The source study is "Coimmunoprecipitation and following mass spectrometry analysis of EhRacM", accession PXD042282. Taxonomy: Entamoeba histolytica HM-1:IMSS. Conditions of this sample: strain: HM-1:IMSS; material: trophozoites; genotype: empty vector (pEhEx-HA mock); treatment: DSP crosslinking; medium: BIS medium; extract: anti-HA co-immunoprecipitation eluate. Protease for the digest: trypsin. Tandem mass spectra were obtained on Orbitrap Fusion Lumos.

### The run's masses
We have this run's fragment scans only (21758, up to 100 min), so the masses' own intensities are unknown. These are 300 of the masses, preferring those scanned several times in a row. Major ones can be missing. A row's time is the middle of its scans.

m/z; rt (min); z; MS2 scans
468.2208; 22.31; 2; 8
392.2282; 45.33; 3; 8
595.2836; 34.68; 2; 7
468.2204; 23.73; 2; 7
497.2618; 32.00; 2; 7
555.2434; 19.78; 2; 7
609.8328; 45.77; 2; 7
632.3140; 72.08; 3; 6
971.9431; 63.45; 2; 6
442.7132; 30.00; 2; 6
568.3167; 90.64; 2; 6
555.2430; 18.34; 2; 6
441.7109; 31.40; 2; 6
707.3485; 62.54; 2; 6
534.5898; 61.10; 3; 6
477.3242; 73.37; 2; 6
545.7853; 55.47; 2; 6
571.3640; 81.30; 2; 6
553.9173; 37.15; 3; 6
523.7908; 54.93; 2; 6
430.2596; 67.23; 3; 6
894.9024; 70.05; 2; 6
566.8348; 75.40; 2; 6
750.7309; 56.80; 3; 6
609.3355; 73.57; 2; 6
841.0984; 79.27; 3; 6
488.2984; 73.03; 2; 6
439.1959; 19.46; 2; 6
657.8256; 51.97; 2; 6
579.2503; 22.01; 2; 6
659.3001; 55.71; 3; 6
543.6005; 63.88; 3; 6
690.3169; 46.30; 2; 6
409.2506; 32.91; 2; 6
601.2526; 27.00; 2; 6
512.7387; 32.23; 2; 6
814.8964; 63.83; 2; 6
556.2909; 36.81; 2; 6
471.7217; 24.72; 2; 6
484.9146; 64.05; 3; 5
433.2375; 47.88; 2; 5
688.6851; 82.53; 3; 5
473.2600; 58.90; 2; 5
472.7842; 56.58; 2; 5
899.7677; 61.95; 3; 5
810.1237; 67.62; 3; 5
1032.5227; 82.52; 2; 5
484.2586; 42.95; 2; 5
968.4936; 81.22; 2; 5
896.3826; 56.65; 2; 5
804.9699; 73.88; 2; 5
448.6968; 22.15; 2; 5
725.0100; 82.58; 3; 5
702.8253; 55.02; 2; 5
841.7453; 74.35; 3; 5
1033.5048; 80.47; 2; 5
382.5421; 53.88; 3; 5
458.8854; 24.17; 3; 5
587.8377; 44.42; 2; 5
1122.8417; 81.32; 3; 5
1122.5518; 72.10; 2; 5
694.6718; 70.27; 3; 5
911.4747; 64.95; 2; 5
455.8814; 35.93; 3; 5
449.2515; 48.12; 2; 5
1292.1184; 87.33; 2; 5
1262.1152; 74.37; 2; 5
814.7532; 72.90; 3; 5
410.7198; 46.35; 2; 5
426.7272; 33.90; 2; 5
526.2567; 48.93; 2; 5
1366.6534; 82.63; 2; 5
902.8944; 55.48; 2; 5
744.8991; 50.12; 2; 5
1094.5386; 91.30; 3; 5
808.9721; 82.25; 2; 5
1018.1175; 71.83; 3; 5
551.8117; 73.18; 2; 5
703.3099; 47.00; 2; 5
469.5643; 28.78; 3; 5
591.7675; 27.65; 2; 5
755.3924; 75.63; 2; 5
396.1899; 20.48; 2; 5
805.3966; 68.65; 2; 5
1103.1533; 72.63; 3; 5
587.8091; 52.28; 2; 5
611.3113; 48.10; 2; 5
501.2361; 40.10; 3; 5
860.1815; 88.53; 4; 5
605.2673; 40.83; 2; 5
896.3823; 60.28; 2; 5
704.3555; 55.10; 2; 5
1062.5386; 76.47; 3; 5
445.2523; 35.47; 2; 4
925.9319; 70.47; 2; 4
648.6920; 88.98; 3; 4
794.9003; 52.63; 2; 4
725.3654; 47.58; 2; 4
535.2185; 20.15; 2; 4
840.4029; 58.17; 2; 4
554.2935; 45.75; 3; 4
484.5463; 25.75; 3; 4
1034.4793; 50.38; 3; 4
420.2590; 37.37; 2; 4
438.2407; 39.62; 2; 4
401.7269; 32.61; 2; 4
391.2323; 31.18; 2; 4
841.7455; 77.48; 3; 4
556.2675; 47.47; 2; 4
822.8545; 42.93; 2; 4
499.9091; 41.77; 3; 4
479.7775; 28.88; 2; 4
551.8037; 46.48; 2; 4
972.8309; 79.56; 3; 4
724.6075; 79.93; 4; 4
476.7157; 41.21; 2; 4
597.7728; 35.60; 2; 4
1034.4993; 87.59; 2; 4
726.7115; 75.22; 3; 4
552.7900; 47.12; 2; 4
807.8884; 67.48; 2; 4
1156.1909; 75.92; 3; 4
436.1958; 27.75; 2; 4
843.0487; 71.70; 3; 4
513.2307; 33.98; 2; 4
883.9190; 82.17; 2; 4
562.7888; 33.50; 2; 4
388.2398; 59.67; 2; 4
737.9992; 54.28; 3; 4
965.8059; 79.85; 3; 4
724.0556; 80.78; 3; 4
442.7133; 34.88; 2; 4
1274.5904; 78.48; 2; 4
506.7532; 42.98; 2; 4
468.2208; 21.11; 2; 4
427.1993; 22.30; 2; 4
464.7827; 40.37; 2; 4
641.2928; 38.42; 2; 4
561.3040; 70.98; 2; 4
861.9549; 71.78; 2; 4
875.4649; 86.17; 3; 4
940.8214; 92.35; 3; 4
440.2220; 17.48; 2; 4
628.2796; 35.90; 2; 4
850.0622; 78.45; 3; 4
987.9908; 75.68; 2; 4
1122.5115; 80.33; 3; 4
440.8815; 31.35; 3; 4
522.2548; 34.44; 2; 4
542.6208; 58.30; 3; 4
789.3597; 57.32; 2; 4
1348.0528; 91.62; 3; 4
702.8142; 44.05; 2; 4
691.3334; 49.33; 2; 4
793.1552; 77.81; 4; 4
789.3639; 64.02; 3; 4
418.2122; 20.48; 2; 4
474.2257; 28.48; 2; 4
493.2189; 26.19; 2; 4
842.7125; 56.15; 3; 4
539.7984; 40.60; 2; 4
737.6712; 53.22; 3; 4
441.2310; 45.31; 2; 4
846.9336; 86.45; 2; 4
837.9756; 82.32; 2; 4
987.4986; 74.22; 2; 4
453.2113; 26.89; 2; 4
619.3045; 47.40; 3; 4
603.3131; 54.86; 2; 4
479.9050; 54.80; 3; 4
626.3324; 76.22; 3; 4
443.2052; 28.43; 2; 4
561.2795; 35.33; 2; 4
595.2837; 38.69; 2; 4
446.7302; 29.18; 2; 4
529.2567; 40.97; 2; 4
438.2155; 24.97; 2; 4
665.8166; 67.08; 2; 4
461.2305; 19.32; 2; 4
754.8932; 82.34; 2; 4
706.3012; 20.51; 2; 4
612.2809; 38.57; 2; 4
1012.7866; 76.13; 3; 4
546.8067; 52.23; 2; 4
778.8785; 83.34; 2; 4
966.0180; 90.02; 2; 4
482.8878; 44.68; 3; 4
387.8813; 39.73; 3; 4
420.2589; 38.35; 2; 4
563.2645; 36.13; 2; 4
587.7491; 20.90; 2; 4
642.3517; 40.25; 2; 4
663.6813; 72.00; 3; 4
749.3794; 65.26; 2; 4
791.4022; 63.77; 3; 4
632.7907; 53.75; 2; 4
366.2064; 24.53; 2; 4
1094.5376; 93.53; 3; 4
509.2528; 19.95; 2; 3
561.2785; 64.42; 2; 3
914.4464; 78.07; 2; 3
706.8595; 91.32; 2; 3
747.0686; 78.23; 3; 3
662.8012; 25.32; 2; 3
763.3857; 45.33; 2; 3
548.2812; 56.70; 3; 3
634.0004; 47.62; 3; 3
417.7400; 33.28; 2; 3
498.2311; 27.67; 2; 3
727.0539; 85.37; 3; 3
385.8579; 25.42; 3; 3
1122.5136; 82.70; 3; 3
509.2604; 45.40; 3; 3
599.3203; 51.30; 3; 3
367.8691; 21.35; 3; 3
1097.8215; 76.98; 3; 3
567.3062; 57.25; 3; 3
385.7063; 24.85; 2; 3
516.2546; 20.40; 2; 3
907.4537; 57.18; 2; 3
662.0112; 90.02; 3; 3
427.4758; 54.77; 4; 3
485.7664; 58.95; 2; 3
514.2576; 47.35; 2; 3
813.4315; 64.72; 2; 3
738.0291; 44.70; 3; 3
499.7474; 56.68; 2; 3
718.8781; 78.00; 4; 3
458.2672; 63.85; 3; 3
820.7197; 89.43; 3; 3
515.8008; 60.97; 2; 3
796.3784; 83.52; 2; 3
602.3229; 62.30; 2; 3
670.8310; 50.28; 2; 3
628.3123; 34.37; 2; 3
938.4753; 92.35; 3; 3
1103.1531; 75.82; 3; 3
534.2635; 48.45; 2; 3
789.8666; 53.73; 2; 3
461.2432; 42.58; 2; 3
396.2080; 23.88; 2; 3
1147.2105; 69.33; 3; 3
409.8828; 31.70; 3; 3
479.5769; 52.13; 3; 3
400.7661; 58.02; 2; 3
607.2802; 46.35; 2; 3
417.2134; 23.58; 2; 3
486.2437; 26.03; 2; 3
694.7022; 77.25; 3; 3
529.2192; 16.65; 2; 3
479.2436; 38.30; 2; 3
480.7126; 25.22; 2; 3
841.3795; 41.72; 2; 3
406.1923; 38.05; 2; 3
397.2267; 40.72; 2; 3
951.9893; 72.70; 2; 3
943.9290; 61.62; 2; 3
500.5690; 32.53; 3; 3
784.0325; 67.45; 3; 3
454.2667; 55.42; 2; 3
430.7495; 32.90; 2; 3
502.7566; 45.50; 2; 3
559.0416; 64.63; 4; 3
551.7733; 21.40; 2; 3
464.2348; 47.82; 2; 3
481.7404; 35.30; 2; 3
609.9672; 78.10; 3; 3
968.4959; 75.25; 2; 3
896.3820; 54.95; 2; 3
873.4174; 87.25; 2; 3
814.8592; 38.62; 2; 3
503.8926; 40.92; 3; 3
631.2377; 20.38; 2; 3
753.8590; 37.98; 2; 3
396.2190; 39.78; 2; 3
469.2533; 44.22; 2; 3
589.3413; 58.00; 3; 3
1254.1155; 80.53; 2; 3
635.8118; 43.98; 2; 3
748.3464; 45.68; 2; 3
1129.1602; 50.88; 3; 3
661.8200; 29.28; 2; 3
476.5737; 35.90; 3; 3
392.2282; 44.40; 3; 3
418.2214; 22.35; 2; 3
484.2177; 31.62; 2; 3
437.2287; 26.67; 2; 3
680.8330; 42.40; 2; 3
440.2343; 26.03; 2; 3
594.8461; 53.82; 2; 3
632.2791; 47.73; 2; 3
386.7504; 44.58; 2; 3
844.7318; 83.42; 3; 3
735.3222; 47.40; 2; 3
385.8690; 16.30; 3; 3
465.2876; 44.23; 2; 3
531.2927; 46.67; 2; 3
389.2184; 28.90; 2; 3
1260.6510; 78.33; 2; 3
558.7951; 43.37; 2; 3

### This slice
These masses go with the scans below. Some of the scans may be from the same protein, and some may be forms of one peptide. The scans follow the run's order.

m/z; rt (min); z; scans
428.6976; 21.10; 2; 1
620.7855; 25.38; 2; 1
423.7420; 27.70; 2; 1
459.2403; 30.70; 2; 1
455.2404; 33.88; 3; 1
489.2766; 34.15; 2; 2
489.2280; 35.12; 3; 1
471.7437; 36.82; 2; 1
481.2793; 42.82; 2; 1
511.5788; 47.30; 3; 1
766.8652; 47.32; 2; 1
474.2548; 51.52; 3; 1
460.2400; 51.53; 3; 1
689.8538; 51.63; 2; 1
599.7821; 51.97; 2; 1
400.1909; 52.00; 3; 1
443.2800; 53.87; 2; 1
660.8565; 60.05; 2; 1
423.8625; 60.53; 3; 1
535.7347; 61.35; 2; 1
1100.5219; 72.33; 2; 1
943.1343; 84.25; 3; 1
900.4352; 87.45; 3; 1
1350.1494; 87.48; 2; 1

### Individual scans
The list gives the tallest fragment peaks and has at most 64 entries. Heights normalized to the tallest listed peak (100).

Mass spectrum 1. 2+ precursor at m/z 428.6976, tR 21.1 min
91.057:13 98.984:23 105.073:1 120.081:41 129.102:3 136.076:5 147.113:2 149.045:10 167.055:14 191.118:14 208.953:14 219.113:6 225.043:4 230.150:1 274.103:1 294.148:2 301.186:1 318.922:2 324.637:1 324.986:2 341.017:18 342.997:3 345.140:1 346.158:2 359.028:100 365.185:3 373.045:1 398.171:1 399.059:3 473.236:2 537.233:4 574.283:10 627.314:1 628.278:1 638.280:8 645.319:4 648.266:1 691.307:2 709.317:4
Identified fragments: y1+ at 147.113; y2+ at 294.148; y3+ at 365.185; y5+ at 537.233; y6+ at 638.280; y7+ at 709.317; b2+ at 219.113; y1-H2O+ at 129.102; y2-CH4SO+ at 230.150; y3-CH4SO+ at 301.186; y5-CH4SO+ at 473.236; y6-CH4SO+ at 574.283; y7-CH4SO+ at 645.319; y7-H2O+ at 691.307; y7-H2O++ at 346.158; a2+ at 191.118; int TGD at 274.103; int ATGD at 345.140; imm F at 120.081
Assignment: FATGDAM(ox)K [0.99]

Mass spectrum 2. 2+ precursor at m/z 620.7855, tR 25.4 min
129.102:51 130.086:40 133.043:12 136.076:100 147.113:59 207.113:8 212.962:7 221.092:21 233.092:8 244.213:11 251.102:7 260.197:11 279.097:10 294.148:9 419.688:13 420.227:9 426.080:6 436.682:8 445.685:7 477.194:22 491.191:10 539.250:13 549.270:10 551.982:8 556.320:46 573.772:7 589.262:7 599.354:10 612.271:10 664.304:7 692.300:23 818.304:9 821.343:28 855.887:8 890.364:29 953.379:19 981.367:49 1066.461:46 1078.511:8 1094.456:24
Identified fragments: y1+ at 147.113; y2+ at 260.197; y3+ at 420.227; y4+ at 549.270; y9++ at 539.250; b2+ at 221.092; b6+ at 692.300; b7+ at 821.343; b8+ at 981.367; b8++ at 491.191; b9+ at 1094.456; y1-H2O+ at 129.102; y1-NH3+ at 130.086; a6+ at 664.304; a8+ at 953.379; a9+ at 1066.461; precursor-NH3++ at 612.271; imm C(cam) at 133.043; imm Y at 136.076
Assignment: YGAERDEC(cam)IK [0.99]

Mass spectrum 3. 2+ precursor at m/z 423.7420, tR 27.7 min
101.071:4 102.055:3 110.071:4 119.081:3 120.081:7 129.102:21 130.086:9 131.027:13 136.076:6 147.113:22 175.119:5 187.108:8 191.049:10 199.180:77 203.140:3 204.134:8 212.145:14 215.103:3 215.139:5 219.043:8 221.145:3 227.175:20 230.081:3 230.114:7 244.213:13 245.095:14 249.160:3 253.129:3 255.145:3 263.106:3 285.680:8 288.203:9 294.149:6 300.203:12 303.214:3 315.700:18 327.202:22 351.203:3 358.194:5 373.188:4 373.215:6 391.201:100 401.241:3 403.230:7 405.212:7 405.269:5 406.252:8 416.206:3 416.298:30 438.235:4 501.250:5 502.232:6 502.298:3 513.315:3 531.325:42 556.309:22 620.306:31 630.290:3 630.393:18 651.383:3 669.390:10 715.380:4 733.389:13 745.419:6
Identified fragments: y1+ at 147.113; y2+ at 294.149; y3+ at 391.201; y5+ at 620.306; y6+ at 733.389; b2+ at 227.175; y1-H2O+ at 129.102; y1-NH3+ at 130.086; y3-CH4SO+ at 327.202; y3-H2O+ at 373.188; y4-H2O+ at 501.250; y4-NH3+ at 502.232; y5-CH4SO+ at 556.309; y6-CH4SO+ at 669.390; y6-H2O+ at 715.380; y6-H2O++ at 358.194; a2+ at 199.180; imm Q at 101.071
Assignment: LLTQPM(ox)K [0.99]

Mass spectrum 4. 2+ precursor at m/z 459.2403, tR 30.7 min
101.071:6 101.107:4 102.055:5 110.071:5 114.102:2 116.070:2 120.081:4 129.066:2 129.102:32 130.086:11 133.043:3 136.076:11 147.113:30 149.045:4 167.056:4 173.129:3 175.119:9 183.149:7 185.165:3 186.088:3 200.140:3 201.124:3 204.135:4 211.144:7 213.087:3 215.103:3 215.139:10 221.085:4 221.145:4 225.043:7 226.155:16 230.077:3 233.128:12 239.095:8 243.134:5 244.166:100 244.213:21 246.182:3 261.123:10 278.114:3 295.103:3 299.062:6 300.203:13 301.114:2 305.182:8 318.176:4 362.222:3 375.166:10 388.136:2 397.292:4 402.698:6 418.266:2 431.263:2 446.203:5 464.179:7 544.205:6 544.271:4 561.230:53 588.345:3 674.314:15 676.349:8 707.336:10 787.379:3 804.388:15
Identified fragments: y1+ at 147.113; y2+ at 244.166; y5+ at 544.271; y6+ at 707.336; y7+ at 804.388; y7++ at 402.698; b2+ at 211.144; b6+ at 674.314; y1-H2O+ at 129.102; y1-NH3+ at 130.086; y2-H2O+ at 226.155; a2+ at 183.149; int NAD at 301.114; int PYN at 375.166; int PYNA at 446.203; int YNAD at 464.179; int PYNAD at 561.230; imm K at 101.107; imm Y at 136.076
Assignment: IPYNADPK [0.99]

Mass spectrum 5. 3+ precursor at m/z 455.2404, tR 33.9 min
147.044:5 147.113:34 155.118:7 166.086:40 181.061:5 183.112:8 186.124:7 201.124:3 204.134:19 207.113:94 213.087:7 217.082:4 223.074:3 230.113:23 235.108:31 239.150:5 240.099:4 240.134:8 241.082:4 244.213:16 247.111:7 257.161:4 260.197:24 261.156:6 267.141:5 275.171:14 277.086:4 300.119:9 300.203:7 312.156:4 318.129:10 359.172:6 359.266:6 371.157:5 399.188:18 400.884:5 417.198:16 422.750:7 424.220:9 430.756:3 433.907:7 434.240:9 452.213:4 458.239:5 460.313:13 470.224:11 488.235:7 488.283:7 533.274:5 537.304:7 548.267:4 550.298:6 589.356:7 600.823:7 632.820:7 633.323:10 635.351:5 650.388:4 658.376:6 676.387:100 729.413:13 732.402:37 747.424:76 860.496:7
Identified fragments: y1+ at 147.113; y2+ at 204.134; y3+ at 275.171; y5+ at 488.283; y6+ at 635.351; y7+ at 732.402; y8+ at 860.496; y8++ at 430.756; y11++ at 632.820; b2+ at 247.111; y2-H2O+ at 186.124; y3-H2O+ at 257.161; y10-H2O++ at 550.298; y11-CH4SO++ at 600.823; b2-CH4SO+ at 183.112; b3-CH4SO+ at 312.156; precursor-CH4SO+++ at 433.907; precursor-CH4SO+++ iso1 at 434.240; y11++ iso1 at 633.323
Assignment: VM(ox)EQKPFNVAGK [0.99]
Looks chimeric with: YASETVIK (2+), giving b2+ at 235.108; y2+ at 260.197; y3+ at 359.266; y4+ at 460.313; y5+ at 589.356; y6+ at 676.387; y7+ at 747.424

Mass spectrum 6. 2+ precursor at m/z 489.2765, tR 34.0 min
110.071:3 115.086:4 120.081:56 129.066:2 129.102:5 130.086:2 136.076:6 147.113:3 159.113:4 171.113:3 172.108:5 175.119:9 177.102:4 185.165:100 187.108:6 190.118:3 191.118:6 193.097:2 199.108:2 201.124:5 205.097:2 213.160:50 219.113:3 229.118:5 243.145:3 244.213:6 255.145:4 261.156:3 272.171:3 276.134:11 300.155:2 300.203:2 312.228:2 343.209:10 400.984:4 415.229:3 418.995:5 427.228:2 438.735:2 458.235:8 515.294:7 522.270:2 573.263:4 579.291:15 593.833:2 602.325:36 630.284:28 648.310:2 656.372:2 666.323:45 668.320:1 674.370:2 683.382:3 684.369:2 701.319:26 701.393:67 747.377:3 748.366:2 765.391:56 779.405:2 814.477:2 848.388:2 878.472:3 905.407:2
Identified fragments: y1+ at 175.119; y4+ at 522.270; y5+ at 579.291; y6+ at 666.323; y7+ at 765.391; y8+ at 878.472; b2+ at 213.160; b3+ at 312.228; y5-CH4SO+ at 515.294; y6-CH4SO+ at 602.325; y6-H2O+ at 648.310; y7-CH4SO+ at 701.393; y7-H2O+ at 747.377; y7-NH3+ at 748.366; y8-CH4SO+ at 814.477; a2+ at 185.165; int VS-CO at 159.113; int VS at 187.108
Assignment: VIVSGTM(ox)VR [0.99]

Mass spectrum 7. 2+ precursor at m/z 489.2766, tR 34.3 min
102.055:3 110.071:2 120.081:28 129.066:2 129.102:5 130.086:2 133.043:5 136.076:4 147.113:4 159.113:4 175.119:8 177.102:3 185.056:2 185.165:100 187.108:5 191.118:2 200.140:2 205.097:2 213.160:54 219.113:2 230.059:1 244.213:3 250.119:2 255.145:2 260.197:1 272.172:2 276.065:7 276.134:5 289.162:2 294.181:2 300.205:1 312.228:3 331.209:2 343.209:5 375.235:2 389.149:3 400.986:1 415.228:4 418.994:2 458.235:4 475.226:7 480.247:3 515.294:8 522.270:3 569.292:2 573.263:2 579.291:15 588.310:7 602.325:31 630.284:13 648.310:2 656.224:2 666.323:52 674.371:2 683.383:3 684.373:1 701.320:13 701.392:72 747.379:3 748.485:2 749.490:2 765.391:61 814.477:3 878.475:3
Same precursor as scan 6 and at about the same time. Shared peaks include that scan's b2+, b3+, y1+, y4+, y5+, y6+, y7+ and y8+.
Identified fragments: y1+ at 175.119; y4+ at 522.270; y5+ at 579.291; y6+ at 666.323; y7+ at 765.391; y8+ at 878.475; b2+ at 213.160; b3+ at 312.228; y5-CH4SO+ at 515.294; y6-CH4SO+ at 602.325; y6-H2O+ at 648.310; y7-CH4SO+ at 701.392; y7-H2O+ at 747.379; y8-CH4SO+ at 814.477; a2+ at 185.165; int VS-CO at 159.113; int VS at 187.108
Assignment: VIVSGTM(ox)VR [0.99]

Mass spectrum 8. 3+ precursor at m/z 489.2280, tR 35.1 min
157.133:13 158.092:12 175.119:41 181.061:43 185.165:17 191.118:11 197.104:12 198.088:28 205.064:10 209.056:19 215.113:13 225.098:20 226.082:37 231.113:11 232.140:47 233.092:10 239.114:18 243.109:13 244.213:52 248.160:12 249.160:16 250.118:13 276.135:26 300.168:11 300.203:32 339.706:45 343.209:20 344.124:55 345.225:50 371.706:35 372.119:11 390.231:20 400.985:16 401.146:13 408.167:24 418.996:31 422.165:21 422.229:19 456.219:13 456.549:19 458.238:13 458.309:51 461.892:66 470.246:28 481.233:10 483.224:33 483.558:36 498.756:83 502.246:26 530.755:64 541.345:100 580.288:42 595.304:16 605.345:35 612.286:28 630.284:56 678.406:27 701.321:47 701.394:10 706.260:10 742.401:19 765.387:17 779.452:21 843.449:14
Identified fragments: y1+ at 175.119; y2+ at 232.140; y3+ at 345.225; y4+ at 458.309; y5+ at 605.345; y6+ at 742.401; y6++ at 371.706; y7+ at 843.449; y7++ at 422.229; y8++ at 502.246; y9++ at 530.755; y10++ at 612.286; b2+ at 243.109; y1-NH3+ at 158.092; y5-CH4SO+ at 541.345; y6-CH4SO+ at 678.406; y6-CH4SO++ at 339.706; y7-CH4SO+ at 779.452; y7-CH4SO++ at 390.231; y8-CH4SO++ at 470.246; y9-CH4SO++ at 498.756; y10-CH4SO++ at 580.288; b2-H2O+ at 225.098; b2-NH3+ at 226.082; b6-H2O+ at 706.260; b7-H2O++ at 422.165; a2+ at 215.113; precursor-H2O+++ at 483.224; precursor-H2O+++ iso1 at 483.558
Assignment: QNYGC(cam)THM(ox)IIGR [0.99]

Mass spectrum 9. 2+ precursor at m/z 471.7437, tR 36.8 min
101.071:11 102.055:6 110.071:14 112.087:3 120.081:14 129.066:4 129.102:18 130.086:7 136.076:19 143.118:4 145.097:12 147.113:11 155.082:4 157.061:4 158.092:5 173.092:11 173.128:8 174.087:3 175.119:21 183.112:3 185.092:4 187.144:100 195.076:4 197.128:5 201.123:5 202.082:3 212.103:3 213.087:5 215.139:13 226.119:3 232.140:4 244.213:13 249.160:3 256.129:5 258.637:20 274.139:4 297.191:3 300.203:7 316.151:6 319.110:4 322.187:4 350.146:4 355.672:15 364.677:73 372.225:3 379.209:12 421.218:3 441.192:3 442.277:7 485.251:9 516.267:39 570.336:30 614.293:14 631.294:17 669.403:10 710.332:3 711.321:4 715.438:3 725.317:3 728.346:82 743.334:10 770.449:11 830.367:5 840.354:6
Identified fragments: y1+ at 175.119; y2+ at 232.140; y3+ at 379.209; y4+ at 516.267; y4++ at 258.637; y5+ at 631.294; y5++ at 316.151; y6+ at 728.346; y6++ at 364.677; y7++ at 421.218; b2+ at 215.139; y1-NH3+ at 158.092; y6-H2O+ at 710.332; y6-NH3+ at 711.321; y6-H2O++ at 355.672; b2-H2O+ at 197.128; a2+ at 187.144; int PD-CO at 185.092; int PD at 213.087; int PDH at 350.146; imm H at 110.071; imm R-NH3 at 112.087; imm F at 120.081
Assignment: TLPDHFGR [0.99]
Looks chimeric with: NSEEYFR (2+), giving b2+ at 202.082; y2+ at 322.187; y3+ at 485.251; y4+ at 614.293; y5+ at 743.334; y6+ at 830.367

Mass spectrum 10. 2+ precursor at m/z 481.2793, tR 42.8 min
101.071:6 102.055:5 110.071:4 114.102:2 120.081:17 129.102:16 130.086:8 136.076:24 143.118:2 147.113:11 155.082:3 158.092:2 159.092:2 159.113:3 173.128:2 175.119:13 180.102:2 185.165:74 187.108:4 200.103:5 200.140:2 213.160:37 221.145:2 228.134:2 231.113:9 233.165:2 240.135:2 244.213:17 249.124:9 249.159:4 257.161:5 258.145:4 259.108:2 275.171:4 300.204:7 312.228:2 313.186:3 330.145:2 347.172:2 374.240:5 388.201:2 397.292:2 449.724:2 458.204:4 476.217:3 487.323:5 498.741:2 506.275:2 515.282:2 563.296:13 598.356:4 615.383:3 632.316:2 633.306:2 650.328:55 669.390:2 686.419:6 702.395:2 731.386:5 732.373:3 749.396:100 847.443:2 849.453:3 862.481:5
Compared with scan 6, the neutral mass is about 15.99 Da lighter. Recurring here: that scan's b2+, b3+ and y1+. Shifted by that mass: scan 6's y4+ to 506.275, y5+ to 563.296, y6+ to 650.328, y7+ to 749.396, y8+ to 862.481.
Identified fragments: y1+ at 175.119; y4+ at 506.275; y5+ at 563.296; y6+ at 650.328; y7+ at 749.396; y8+ at 862.481; b2+ at 213.160; b3+ at 312.228; y1-NH3+ at 158.092; y2-NH3+ at 257.161; y3-NH3+ at 388.201; y6-H2O+ at 632.316; y6-NH3+ at 633.306; y7-H2O+ at 731.386; y7-NH3+ at 732.373; a2+ at 185.165; int VS-CO at 159.113; int VS at 187.108
Assignment: VIVSGTMVR [0.99]

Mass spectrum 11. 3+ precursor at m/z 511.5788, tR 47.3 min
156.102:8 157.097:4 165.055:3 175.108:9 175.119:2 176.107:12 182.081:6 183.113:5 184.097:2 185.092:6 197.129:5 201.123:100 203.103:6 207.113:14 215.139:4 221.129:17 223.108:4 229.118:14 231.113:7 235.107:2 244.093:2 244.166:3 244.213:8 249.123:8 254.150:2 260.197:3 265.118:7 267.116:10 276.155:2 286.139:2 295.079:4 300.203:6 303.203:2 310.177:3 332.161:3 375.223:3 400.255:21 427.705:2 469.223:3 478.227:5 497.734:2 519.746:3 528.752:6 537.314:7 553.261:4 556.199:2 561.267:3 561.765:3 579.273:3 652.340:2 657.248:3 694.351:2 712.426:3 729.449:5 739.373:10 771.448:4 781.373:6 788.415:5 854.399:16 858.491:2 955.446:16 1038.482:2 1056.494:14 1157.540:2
Identified fragments: y3+ at 303.203; y4+ at 400.255; y5+ at 537.314; y6+ at 652.340; y7+ at 739.373; y8+ at 854.399; y8++ at 427.705; y9+ at 955.446; y9++ at 478.227; y10+ at 1056.494; y10++ at 528.752; y11+ at 1157.540; y11++ at 579.273; b2+ at 229.118; y9-H2O++ at 469.223; y10-H2O+ at 1038.482; y10-H2O++ at 519.746; a2+ at 201.123; int GV at 157.097; int TT-CO at 175.108; int TT-H2O at 185.092; int TT at 203.103; int FT-CO at 221.129; int FT-H2O at 231.113; int FT at 249.123; int PGV at 254.150
Assignment: DIFTTTDSDHPGVK [0.99]

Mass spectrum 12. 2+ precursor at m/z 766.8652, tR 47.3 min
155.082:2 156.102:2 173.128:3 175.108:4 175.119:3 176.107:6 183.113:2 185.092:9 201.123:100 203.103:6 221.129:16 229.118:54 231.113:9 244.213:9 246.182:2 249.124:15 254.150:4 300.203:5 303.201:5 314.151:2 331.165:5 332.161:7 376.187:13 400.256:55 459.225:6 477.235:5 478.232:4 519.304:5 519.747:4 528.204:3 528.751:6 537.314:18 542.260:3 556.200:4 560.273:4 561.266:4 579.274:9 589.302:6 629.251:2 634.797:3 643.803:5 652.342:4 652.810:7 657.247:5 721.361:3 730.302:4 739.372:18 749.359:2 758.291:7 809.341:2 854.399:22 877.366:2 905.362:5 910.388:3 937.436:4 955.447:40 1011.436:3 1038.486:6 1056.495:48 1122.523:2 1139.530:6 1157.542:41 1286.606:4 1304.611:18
Same neutral mass as scan 11, in a different charge state and at about the same time. Recurring here: scan 11's y7+, y8+, y9+, y9++, y10+, y10++, y11+ and y11++.
Identified fragments: y2+ at 246.182; y3+ at 303.201; y4+ at 400.256; y5+ at 537.314; y6+ at 652.342; y7+ at 739.372; y8+ at 854.399; y9+ at 955.447; y9++ at 478.232; y10+ at 1056.495; y10++ at 528.751; y11+ at 1157.542; y11++ at 579.274; y12+ at 1304.611; y12++ at 652.810; b2+ at 229.118; b3+ at 376.187; b4+ at 477.235; y7-H2O+ at 721.361; y9-H2O+ at 937.436; y10-H2O+ at 1038.486; y10-H2O++ at 519.747; y11-H2O+ at 1139.530; y12-H2O+ at 1286.606; y12-H2O++ at 643.803; b4-H2O+ at 459.225; b5-H2O+ at 560.273; a2+ at 201.123; int PG at 155.082; int TT-CO at 175.108; int TT-H2O at 185.092; int TT at 203.103; int FT-CO at 221.129; int FT-H2O at 231.113; int FT at 249.124; int PGV at 254.150
Assignment: DIFTTTDSDHPGVK [0.99]

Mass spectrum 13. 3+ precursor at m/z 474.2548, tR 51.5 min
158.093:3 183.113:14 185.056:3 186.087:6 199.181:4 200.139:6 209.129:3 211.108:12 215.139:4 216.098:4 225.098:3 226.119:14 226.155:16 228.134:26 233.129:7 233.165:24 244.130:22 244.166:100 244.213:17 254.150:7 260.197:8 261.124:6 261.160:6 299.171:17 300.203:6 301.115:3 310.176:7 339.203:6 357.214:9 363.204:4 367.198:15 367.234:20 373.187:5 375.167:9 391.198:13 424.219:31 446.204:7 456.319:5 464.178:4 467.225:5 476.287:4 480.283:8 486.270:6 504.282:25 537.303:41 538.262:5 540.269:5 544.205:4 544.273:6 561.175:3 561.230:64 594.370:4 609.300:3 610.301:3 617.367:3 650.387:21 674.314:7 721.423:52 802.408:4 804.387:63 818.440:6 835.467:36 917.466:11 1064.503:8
Compared with scan 4, the neutral mass is about 503.28 Da heavier. Recurring here: that scan's y2+, y5+ and y7+.
Identified fragments: y2+ at 244.166; y5+ at 544.273; y7+ at 804.387; y8+ at 917.466; b2+ at 261.160; b4+ at 504.282; b5+ at 617.367; y2-H2O+ at 226.155; b4-H2O+ at 486.270; b4-NH3++ at 244.130; a2+ at 233.165; a4+ at 476.287; int NAD at 301.115; int DKI at 357.214; int PYN at 375.167; int FDK at 391.198; int PYNA at 446.204; int YNAD at 464.178; int PYNAD at 561.230
Assignment: IFDKIPYNADPK [0.90]
Looks chimeric with: LNALIGGYK (2+), giving b2+ at 228.134; b3+ at 299.171; y2+ at 310.176; y3+ at 367.198; y4+ at 424.219; y5+ at 537.303; y6+ at 650.387; y7+ at 721.423; y8+ at 835.467

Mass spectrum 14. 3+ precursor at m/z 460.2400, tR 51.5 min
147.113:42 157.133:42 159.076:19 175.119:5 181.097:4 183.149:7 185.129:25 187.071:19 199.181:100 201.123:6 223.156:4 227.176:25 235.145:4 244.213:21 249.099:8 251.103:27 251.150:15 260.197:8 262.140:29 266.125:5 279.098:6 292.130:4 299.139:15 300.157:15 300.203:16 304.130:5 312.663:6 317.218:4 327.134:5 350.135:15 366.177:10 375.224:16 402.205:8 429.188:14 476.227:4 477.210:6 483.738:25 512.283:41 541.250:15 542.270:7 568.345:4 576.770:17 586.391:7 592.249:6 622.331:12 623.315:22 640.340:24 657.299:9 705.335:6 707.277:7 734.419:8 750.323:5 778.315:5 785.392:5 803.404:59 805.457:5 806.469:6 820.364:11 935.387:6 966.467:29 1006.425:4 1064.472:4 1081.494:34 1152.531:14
Identified fragments: y1+ at 147.113; y2+ at 262.140; y3+ at 375.224; y4+ at 512.283; y5+ at 640.340; y6+ at 803.404; y6++ at 402.205; y7+ at 966.467; y7++ at 483.738; y8+ at 1081.494; y8++ at 541.250; y9+ at 1152.531; y9++ at 576.770; b2+ at 227.176; y5-H2O+ at 622.331; y5-NH3+ at 623.315; y6-H2O+ at 785.392; y8-NH3+ at 1064.472; a2+ at 199.181; int LA-CO at 157.133; int AD-CO at 159.076; int LA at 185.129; int AD at 187.071; int HL-CO at 223.156; int DY-CO at 251.103; int HL at 251.150; int QH at 266.125; int DY at 279.098; int YQ at 292.130; int YY-CO at 299.139; int LAD at 300.157; int YY at 327.134; int ADY at 350.135; int HLD at 366.177; int YQH at 429.188; int YQHL at 542.270; int YYQH at 592.249
Assignment: ILADYYQHLDK [0.99]

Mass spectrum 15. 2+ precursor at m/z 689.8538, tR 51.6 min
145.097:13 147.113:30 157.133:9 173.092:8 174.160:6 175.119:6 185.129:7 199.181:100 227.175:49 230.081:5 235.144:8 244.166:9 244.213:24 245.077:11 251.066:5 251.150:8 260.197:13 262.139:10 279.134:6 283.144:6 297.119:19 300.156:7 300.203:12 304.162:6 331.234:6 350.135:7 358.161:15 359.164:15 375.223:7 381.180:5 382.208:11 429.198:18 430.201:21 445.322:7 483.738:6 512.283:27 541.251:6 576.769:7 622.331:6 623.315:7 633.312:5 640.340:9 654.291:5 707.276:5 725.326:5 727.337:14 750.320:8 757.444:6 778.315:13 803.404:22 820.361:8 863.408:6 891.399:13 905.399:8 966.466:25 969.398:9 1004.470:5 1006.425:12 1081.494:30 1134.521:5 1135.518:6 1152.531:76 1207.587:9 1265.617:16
Same neutral mass as scan 14, in a different charge state and at about the same time. Recurring here: that scan's y5+, y6+, y7+, y7++, y8+, y8++, y9+ and y9++.
Identified fragments: y1+ at 147.113; y2+ at 262.139; y3+ at 375.223; y4+ at 512.283; y5+ at 640.340; y6+ at 803.404; y7+ at 966.466; y7++ at 483.738; y8+ at 1081.494; y8++ at 541.251; y9+ at 1152.531; y9++ at 576.769; y10+ at 1265.617; y10++ at 633.312; b2+ at 227.175; y5-H2O+ at 622.331; y5-NH3+ at 623.315; y9-H2O+ at 1134.521; a2+ at 199.181; int LA-CO at 157.133; int LA at 185.129; int HL at 251.150; int LAD at 300.156; int ADY at 350.135; y9-H2O+ iso1 at 1135.518
Assignment: ILADYYQHLDK [0.99]

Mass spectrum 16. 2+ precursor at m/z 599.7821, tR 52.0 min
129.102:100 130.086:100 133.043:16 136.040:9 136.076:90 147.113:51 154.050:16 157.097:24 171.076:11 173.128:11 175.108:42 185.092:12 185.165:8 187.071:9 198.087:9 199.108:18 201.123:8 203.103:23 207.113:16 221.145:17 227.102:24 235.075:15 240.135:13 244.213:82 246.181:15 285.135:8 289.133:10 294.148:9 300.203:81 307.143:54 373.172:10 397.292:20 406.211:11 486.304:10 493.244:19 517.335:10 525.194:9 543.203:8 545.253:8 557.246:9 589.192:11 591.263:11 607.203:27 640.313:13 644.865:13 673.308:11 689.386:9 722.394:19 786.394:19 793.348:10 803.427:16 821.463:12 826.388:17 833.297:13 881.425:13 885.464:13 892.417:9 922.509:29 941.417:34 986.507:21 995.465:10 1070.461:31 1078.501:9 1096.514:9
Identified fragments: y1+ at 147.113; y2+ at 307.143; y3+ at 406.211; y4+ at 493.244; y5+ at 640.313; y6+ at 826.388; y7+ at 941.417; y8+ at 1070.461; b3+ at 373.172; b6+ at 793.348; b7+ at 892.417; y1-H2O+ at 129.102; y1-NH3+ at 130.086; y2-H2O+ at 289.133; b2-H2O+ at 240.135; precursor-NH3++ at 591.263; imm C(cam) at 133.043
Assignment: KEDWFSVC(cam)K [0.99]
Looks chimeric with: TTSFNAHPAGVNTLTVIQNHM(ox)K (4+), giving b2+ at 203.103; y2+ at 294.148; y4+ at 545.253; y5+ at 673.308; y6+ at 786.394; y7+ at 885.464; y8+ at 986.507

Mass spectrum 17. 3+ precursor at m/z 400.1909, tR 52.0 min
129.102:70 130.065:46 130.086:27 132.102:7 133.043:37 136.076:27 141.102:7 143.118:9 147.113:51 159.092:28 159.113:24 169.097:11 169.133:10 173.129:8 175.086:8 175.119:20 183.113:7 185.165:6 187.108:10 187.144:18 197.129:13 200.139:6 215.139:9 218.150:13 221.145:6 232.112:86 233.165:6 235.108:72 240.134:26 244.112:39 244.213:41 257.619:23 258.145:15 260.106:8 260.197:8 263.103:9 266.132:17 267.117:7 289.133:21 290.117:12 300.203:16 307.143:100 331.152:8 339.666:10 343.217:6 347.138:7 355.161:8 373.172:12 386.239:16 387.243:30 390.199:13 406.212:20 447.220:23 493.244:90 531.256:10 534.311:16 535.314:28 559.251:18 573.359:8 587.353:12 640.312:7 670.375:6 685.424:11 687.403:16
Same neutral mass as scan 16, in a different charge state and at about the same time. Shared peaks include scan 16's b3+, y1+, y2+, y3+, y4+ and y5+.
Identified fragments: y1+ at 147.113; y2+ at 307.143; y3+ at 406.212; y4+ at 493.244; y5+ at 640.312; b2+ at 258.145; b3+ at 373.172; b4+ at 559.251; y1-H2O+ at 129.102; y1-NH3+ at 130.086; y2-H2O+ at 289.133; y2-NH3+ at 290.117; b2-H2O+ at 240.134; b3-H2O+ at 355.161; a4+ at 531.256; int SVC(cam) at 347.138; imm C(cam) at 133.043; imm W at 159.092
Assignment: KEDWFSVC(cam)K [0.99]

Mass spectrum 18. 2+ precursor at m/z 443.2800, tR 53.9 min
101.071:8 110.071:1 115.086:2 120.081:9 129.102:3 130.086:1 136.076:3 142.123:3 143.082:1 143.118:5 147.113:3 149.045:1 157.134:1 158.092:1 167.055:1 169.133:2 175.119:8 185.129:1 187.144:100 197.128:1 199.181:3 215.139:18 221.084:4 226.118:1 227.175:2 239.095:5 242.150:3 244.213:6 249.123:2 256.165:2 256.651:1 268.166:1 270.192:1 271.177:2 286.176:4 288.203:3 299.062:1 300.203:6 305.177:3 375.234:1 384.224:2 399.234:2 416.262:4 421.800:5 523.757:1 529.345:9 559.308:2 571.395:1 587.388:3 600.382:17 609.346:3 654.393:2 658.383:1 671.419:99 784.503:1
Identified fragments: y1+ at 175.119; y2+ at 288.203; y3+ at 416.262; y4+ at 529.345; y5+ at 600.382; y6+ at 671.419; y7+ at 784.503; b2+ at 215.139; b3+ at 286.176; y1-NH3+ at 158.092; y2-H2O+ at 270.192; y2-NH3+ at 271.177; y3-NH3+ at 399.234; y6-NH3+ at 654.393; b2-H2O+ at 197.128; b3-H2O+ at 268.166; a2+ at 187.144; int AA-CO at 115.086; int AA at 143.082; int IA-CO at 157.134; int IA at 185.129; int LQ at 242.150; int IAA at 256.165; int AALQ at 384.224; imm Q at 101.071
Assignment: TIAALQLR [0.99]

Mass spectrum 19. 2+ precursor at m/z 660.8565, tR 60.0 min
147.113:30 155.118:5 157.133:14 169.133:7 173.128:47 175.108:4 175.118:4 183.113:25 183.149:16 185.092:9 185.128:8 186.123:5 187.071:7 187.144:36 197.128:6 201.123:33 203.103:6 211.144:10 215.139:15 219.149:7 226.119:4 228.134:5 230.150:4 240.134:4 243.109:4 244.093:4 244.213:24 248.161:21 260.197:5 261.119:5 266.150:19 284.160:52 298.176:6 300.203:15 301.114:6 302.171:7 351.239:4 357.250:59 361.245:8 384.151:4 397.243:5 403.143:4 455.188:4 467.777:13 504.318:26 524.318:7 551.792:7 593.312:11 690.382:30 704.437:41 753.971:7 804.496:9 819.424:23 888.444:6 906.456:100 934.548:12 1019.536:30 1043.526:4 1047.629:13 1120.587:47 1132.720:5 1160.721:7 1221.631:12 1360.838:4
Identified fragments: y1+ at 147.113; y2+ at 260.197; y3+ at 357.250; y4+ at 504.318; y6+ at 690.382; y7+ at 819.424; y8+ at 906.456; y9+ at 1019.536; y10+ at 1120.587; y11+ at 1221.631; b2+ at 201.123; b3+ at 302.171; y8-H2O+ at 888.444; y10-H2O++ at 551.792; b2-H2O+ at 183.113; b3-H2O+ at 284.160; b4-H2O+ at 397.243; a2+ at 173.128; int TT-CO at 175.108; int PI-CO at 183.149; int TT-H2O at 185.092; int EG at 187.071; int TL-CO at 187.144; int TL-H2O at 197.128; int TT at 203.103; int PI at 211.144; int TL at 215.139; int SEGE at 403.143
Assignment: VTTLSEGEFPIK [0.99]

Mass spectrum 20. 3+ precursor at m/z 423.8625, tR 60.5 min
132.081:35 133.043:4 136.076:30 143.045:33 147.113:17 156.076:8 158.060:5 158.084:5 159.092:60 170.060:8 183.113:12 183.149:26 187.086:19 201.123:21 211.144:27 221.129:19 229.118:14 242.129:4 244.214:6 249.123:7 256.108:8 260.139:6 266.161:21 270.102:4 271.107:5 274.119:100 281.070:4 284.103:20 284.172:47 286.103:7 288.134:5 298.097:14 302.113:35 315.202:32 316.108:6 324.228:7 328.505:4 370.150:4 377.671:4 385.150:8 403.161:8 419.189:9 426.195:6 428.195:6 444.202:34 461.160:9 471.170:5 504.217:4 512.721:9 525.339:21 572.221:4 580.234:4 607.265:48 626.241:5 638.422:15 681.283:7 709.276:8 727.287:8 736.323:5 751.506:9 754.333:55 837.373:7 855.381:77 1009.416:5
Identified fragments: y1+ at 147.113; y2+ at 284.172; y3+ at 444.202; y4+ at 607.265; y5+ at 754.333; y5++ at 377.671; y6+ at 855.381; y6++ at 428.195; b2+ at 229.118; y2-H2O+ at 266.161; y3-H2O+ at 426.195; y6-H2O+ at 837.373; y6-H2O++ at 419.189; y7-NH3++ at 512.721; a2+ at 201.123; int TF-CO at 221.129; int TF at 249.123; int WT-CO at 260.139; int C(cam)H-CO at 270.102; int DW-CO at 274.119; int WT at 288.134; int C(cam)H at 298.097; int DW at 302.113; int DWT-H2O at 385.150; int DWT at 403.161; int YC(cam)H at 461.160; int FYC(cam) at 471.170; int TFYC(cam) at 572.221; imm C(cam) at 133.043; imm Y at 136.076; imm W at 159.092
Assignment: IDWTFYC(cam)HK [0.99]

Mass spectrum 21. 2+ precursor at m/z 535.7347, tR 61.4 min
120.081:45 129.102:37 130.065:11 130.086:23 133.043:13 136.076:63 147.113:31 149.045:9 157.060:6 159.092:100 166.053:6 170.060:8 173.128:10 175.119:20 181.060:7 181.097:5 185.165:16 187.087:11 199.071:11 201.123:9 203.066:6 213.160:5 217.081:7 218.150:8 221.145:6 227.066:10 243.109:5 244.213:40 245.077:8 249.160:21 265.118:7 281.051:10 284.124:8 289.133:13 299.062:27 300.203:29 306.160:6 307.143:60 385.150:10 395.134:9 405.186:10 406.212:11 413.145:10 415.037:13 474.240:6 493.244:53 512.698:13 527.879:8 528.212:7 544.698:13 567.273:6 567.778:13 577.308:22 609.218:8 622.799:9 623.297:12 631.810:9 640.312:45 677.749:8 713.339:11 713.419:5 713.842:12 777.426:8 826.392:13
Relative to scan 16, this peptide measures about 128.09 Da lighter. The peaks in common include scan 16's y1+, y2+, y3+, y4+, y5+ and y6+. Shifted by that mass: that scan's b3+ to 245.077 (b2+ here).
Identified fragments: y1+ at 147.113; y2+ at 307.143; y3+ at 406.212; y4+ at 493.244; y5+ at 640.312; y6+ at 826.392; b2+ at 245.077; y1-H2O+ at 129.102; y1-NH3+ at 130.086; y2-H2O+ at 289.133; y6-NH3++ at 405.186; b2-H2O+ at 227.066; b3-H2O+ at 413.145; a2+ at 217.081; imm F at 120.081; imm C(cam) at 133.043; imm W at 159.092
Assignment: EDWFSVC(cam)K [0.99]

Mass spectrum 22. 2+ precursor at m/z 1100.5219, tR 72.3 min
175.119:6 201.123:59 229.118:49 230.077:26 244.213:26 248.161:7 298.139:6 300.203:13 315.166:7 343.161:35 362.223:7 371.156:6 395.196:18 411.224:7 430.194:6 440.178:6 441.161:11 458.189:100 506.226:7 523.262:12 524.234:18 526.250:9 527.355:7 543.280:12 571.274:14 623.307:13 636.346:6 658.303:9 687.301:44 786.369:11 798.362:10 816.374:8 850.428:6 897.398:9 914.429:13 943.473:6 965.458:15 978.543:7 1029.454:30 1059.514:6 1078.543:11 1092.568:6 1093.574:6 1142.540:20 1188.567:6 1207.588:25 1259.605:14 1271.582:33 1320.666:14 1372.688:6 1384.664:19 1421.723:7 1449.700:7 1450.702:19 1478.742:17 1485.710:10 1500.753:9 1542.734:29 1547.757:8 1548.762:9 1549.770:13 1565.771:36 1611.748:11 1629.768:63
Identified fragments: y2+ at 248.161; y3+ at 395.196; y4+ at 524.234; y5+ at 687.301; y6+ at 786.369; y7+ at 914.429; y8+ at 1029.454; y9+ at 1142.540; y10+ at 1271.582; y11+ at 1384.664; y12+ at 1485.710; y13+ at 1542.734; y14+ at 1629.768; b2+ at 229.118; b3+ at 343.161; b4+ at 458.189; b5+ at 571.274; b6+ at 658.303; b8+ at 816.374; y4-H2O+ at 506.226; y5-CH4SO+ at 623.307; y7-CH4SO+ at 850.428; y7-NH3+ at 897.398; y8-CH4SO+ at 965.458; y9-CH4SO+ at 1078.543; y10-CH4SO+ at 1207.588; y11-CH4SO+ at 1320.666; y12-CH4SO+ at 1421.723; y13-CH4SO+ at 1478.742; y14-CH4SO+ at 1565.771; y14-H2O+ at 1611.748; b4-H2O+ at 440.178; b4-NH3+ at 441.161; b8-H2O+ at 798.362; a2+ at 201.123; a3+ at 315.166; a4+ at 430.194; a5+ at 543.280; int ND at 230.077
Assignment: DINDISGTIEIDQVYEM(ox)TK [0.99]

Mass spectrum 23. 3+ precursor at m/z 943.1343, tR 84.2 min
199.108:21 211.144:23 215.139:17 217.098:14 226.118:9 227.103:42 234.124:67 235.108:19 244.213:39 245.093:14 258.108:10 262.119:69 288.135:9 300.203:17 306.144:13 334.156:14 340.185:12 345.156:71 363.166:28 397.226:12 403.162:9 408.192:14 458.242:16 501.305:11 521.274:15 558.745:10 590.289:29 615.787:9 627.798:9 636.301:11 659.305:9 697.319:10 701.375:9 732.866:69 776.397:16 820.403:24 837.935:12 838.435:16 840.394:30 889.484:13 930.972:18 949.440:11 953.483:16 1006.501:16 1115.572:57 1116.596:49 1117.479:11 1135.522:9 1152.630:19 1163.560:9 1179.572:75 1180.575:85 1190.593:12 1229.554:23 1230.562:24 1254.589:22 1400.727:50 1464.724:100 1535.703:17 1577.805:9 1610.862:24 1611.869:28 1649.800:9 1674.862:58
Identified fragments: y7+ at 820.403; y9+ at 1006.501; y11+ at 1254.589; y11++ at 627.798; y13+ at 1464.724; y13++ at 732.866; y14+ at 1577.805; y15++ at 837.935; y16++ at 930.972; b2+ at 262.119; b3+ at 363.166; b15+ at 1674.862; y11-CH4SO+ at 1190.593; y13-CH4SO+ at 1400.727; y15-CH4SO+ at 1610.862; b2-NH3+ at 245.093; b3-H2O+ at 345.156; b4-H2O+ at 458.242; b9-H2O+ at 949.440; b10-H2O+ at 1135.522; a2+ at 234.124; int GTF-H2O at 288.135; int GTF at 306.144; int WPI at 397.226; y15++ iso1 at 838.435; y15-CH4SO+ iso1 at 1611.869
Assignment: NFTLADGTFWPIPITM(ox)SVSEEEAKK [0.90]
Looks chimeric with: DKSGNLDEQEIYAALPELGFDLNM(ox)K (3+), giving y3+ at 408.192; y4+ at 521.274; y5+ at 636.301; y7+ at 840.394; y10+ at 1179.572

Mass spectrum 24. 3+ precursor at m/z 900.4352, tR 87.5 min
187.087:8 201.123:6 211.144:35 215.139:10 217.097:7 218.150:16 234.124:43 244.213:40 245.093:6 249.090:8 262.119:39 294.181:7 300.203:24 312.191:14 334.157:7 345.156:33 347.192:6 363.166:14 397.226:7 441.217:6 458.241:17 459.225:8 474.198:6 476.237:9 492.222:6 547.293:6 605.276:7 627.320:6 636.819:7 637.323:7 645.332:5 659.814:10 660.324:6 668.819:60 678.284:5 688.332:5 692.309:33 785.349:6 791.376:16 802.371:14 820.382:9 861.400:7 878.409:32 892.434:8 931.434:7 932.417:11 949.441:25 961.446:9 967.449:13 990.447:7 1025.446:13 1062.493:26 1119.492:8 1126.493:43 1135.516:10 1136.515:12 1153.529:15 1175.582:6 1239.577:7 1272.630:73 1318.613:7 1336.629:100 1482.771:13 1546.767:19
Relative to scan 23, this peptide measures about 128.10 Da lighter. Shared peaks include that scan's b2+ and b3+. Moved by the same mass, divided by the ion's charge: scan 23's y7+ to 692.309 (y6+ here), y9+ to 878.409 (y8+ here), y11+ to 1126.493 (y10+ here), y13+ to 1336.629 (y12+ here), y13++ to 668.819 (y12++ here).
Identified fragments: y2+ at 218.150; y3+ at 347.192; y4+ at 476.237; y5+ at 605.276; y6+ at 692.309; y7+ at 791.376; y8+ at 878.409; y9+ at 1025.446; y10+ at 1126.493; y11+ at 1239.577; y12+ at 1336.629; y12++ at 668.819; y14+ at 1546.767; b2+ at 262.119; b3+ at 363.166; b8+ at 820.382; b9+ at 967.449; b10+ at 1153.529; y2-NH3+ at 201.123; y9-CH4SO+ at 961.446; y10-CH4SO+ at 1062.493; y11-CH4SO+ at 1175.582; y12-CH4SO+ at 1272.630; y12-H2O+ at 1318.613; y12-CH4SO++ at 636.819; y12-H2O++ at 659.814; y14-CH4SO+ at 1482.771; b2-NH3+ at 245.093; b3-H2O+ at 345.156; b4-H2O+ at 458.241; b4-NH3+ at 459.225; b8-H2O+ at 802.371; b9-H2O+ at 949.441; b10-H2O+ at 1135.516; a2+ at 234.124; int PI at 211.144; int TL at 215.139; int TM(ox) at 249.090; int PIT-H2O at 294.181; int PIT at 312.191; int FW at 334.157; int WPI at 397.226; int GTFW at 492.222; int PITM(ox)SV at 645.332; y12-CH4SO++ iso1 at 637.323; b10-H2O+ iso1 at 1136.515
Assignment: NFTLADGTFWPIPITM(ox)SVSEEEAK [0.99]

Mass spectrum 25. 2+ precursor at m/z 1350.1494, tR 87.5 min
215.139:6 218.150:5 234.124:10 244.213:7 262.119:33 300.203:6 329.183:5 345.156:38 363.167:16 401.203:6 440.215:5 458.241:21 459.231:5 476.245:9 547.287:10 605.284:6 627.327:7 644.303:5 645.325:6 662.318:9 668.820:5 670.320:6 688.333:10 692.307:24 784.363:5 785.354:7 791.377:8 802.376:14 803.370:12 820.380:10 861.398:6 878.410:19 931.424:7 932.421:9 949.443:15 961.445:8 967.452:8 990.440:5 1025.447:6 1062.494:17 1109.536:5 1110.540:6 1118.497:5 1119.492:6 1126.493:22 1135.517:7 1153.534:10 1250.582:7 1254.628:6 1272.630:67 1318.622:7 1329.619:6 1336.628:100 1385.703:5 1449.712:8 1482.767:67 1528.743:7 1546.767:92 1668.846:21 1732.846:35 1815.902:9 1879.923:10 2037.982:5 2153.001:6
Same neutral mass as scan 24, at another charge and at about the same time. Recurring here: scan 24's y6+, y7+, y8+, y9+, y10+, y12+, y12++ and y14+.
Identified fragments: y2+ at 218.150; y5+ at 605.284; y6+ at 692.307; y7+ at 791.377; y8+ at 878.410; y9+ at 1025.447; y10+ at 1126.493; y12+ at 1336.628; y12++ at 668.820; y13+ at 1449.712; y14+ at 1546.767; y15+ at 1732.846; y16+ at 1879.923; y18+ at 2037.982; y19+ at 2153.001; b2+ at 262.119; b3+ at 363.167; b4+ at 476.245; b5+ at 547.287; b6+ at 662.318; b8+ at 820.380; b9+ at 967.452; b10+ at 1153.534; b11+ at 1250.582; y3-H2O+ at 329.183; y9-CH4SO+ at 961.445; y10-CH4SO+ at 1062.494; y12-CH4SO+ at 1272.630; y12-H2O+ at 1318.622; y14-CH4SO+ at 1482.767; y14-H2O+ at 1528.743; y15-CH4SO+ at 1668.846; b3-H2O+ at 345.156; b4-H2O+ at 458.241; b6-H2O+ at 644.303; b8-H2O+ at 802.376; b9-H2O+ at 949.443; b10-H2O+ at 1135.517; a2+ at 234.124; int TL at 215.139; int TLAD at 401.203; int PITM(ox) at 459.231; int PITM(ox)SV at 645.325
Assignment: NFTLADGTFWPIPITM(ox)SVSEEEAK [0.99]

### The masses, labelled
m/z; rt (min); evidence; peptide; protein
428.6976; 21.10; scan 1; FATGDAM(ox)K; AS
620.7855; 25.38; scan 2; YGAERDEC(cam)IK; AS
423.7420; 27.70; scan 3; LLTQPM(ox)K; AS
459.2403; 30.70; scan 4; IPYNADPK; AS
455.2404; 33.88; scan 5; VM(ox)EQKPFNVAGK; AS
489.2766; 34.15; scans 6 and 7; VIVSGTM(ox)VR; AS
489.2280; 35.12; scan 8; QNYGC(cam)THM(ox)IIGR; AS
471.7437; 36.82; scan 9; TLPDHFGR; AS
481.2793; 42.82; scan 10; VIVSGTMVR; AS
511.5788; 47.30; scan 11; DIFTTTDSDHPGVK; AS
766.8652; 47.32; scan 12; DIFTTTDSDHPGVK; AS
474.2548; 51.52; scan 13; IFDKIPYNADPK; AS
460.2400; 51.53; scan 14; ILADYYQHLDK; AS
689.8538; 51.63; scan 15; ILADYYQHLDK; AS
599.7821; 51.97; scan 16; KEDWFSVC(cam)K; AS
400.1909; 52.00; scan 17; KEDWFSVC(cam)K; AS
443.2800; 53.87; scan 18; TIAALQLR; AS
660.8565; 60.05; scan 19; VTTLSEGEFPIK; AS
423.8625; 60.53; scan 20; IDWTFYC(cam)HK; AS
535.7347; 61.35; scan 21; EDWFSVC(cam)K; AS
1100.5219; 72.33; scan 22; DINDISGTIEIDQVYEM(ox)TK; AS
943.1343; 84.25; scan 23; NFTLADGTFWPIPITM(ox)SVSEEEAKK; AS
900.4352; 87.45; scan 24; NFTLADGTFWPIPITM(ox)SVSEEEAK; AS
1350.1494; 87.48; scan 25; NFTLADGTFWPIPITM(ox)SVSEEEAK; AS

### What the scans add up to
- Scans 1, 2, 3, 4, 5, 6, 7, 8, 9, 10, 11, 12, 13, 14, 15, 16, 17, 18, 19, 20, 21, 22, 23, 24 and 25: 19 peptides of Sulfate adenylyltransferase (AS, O76156). These scans cover residues 24-33, 68-101, 115-133, 142-155, 157-180, 202-209, 291-302, 319-330, 333-348, 366-374, 382-389, 395-405 and 416-423 of its 423 residues.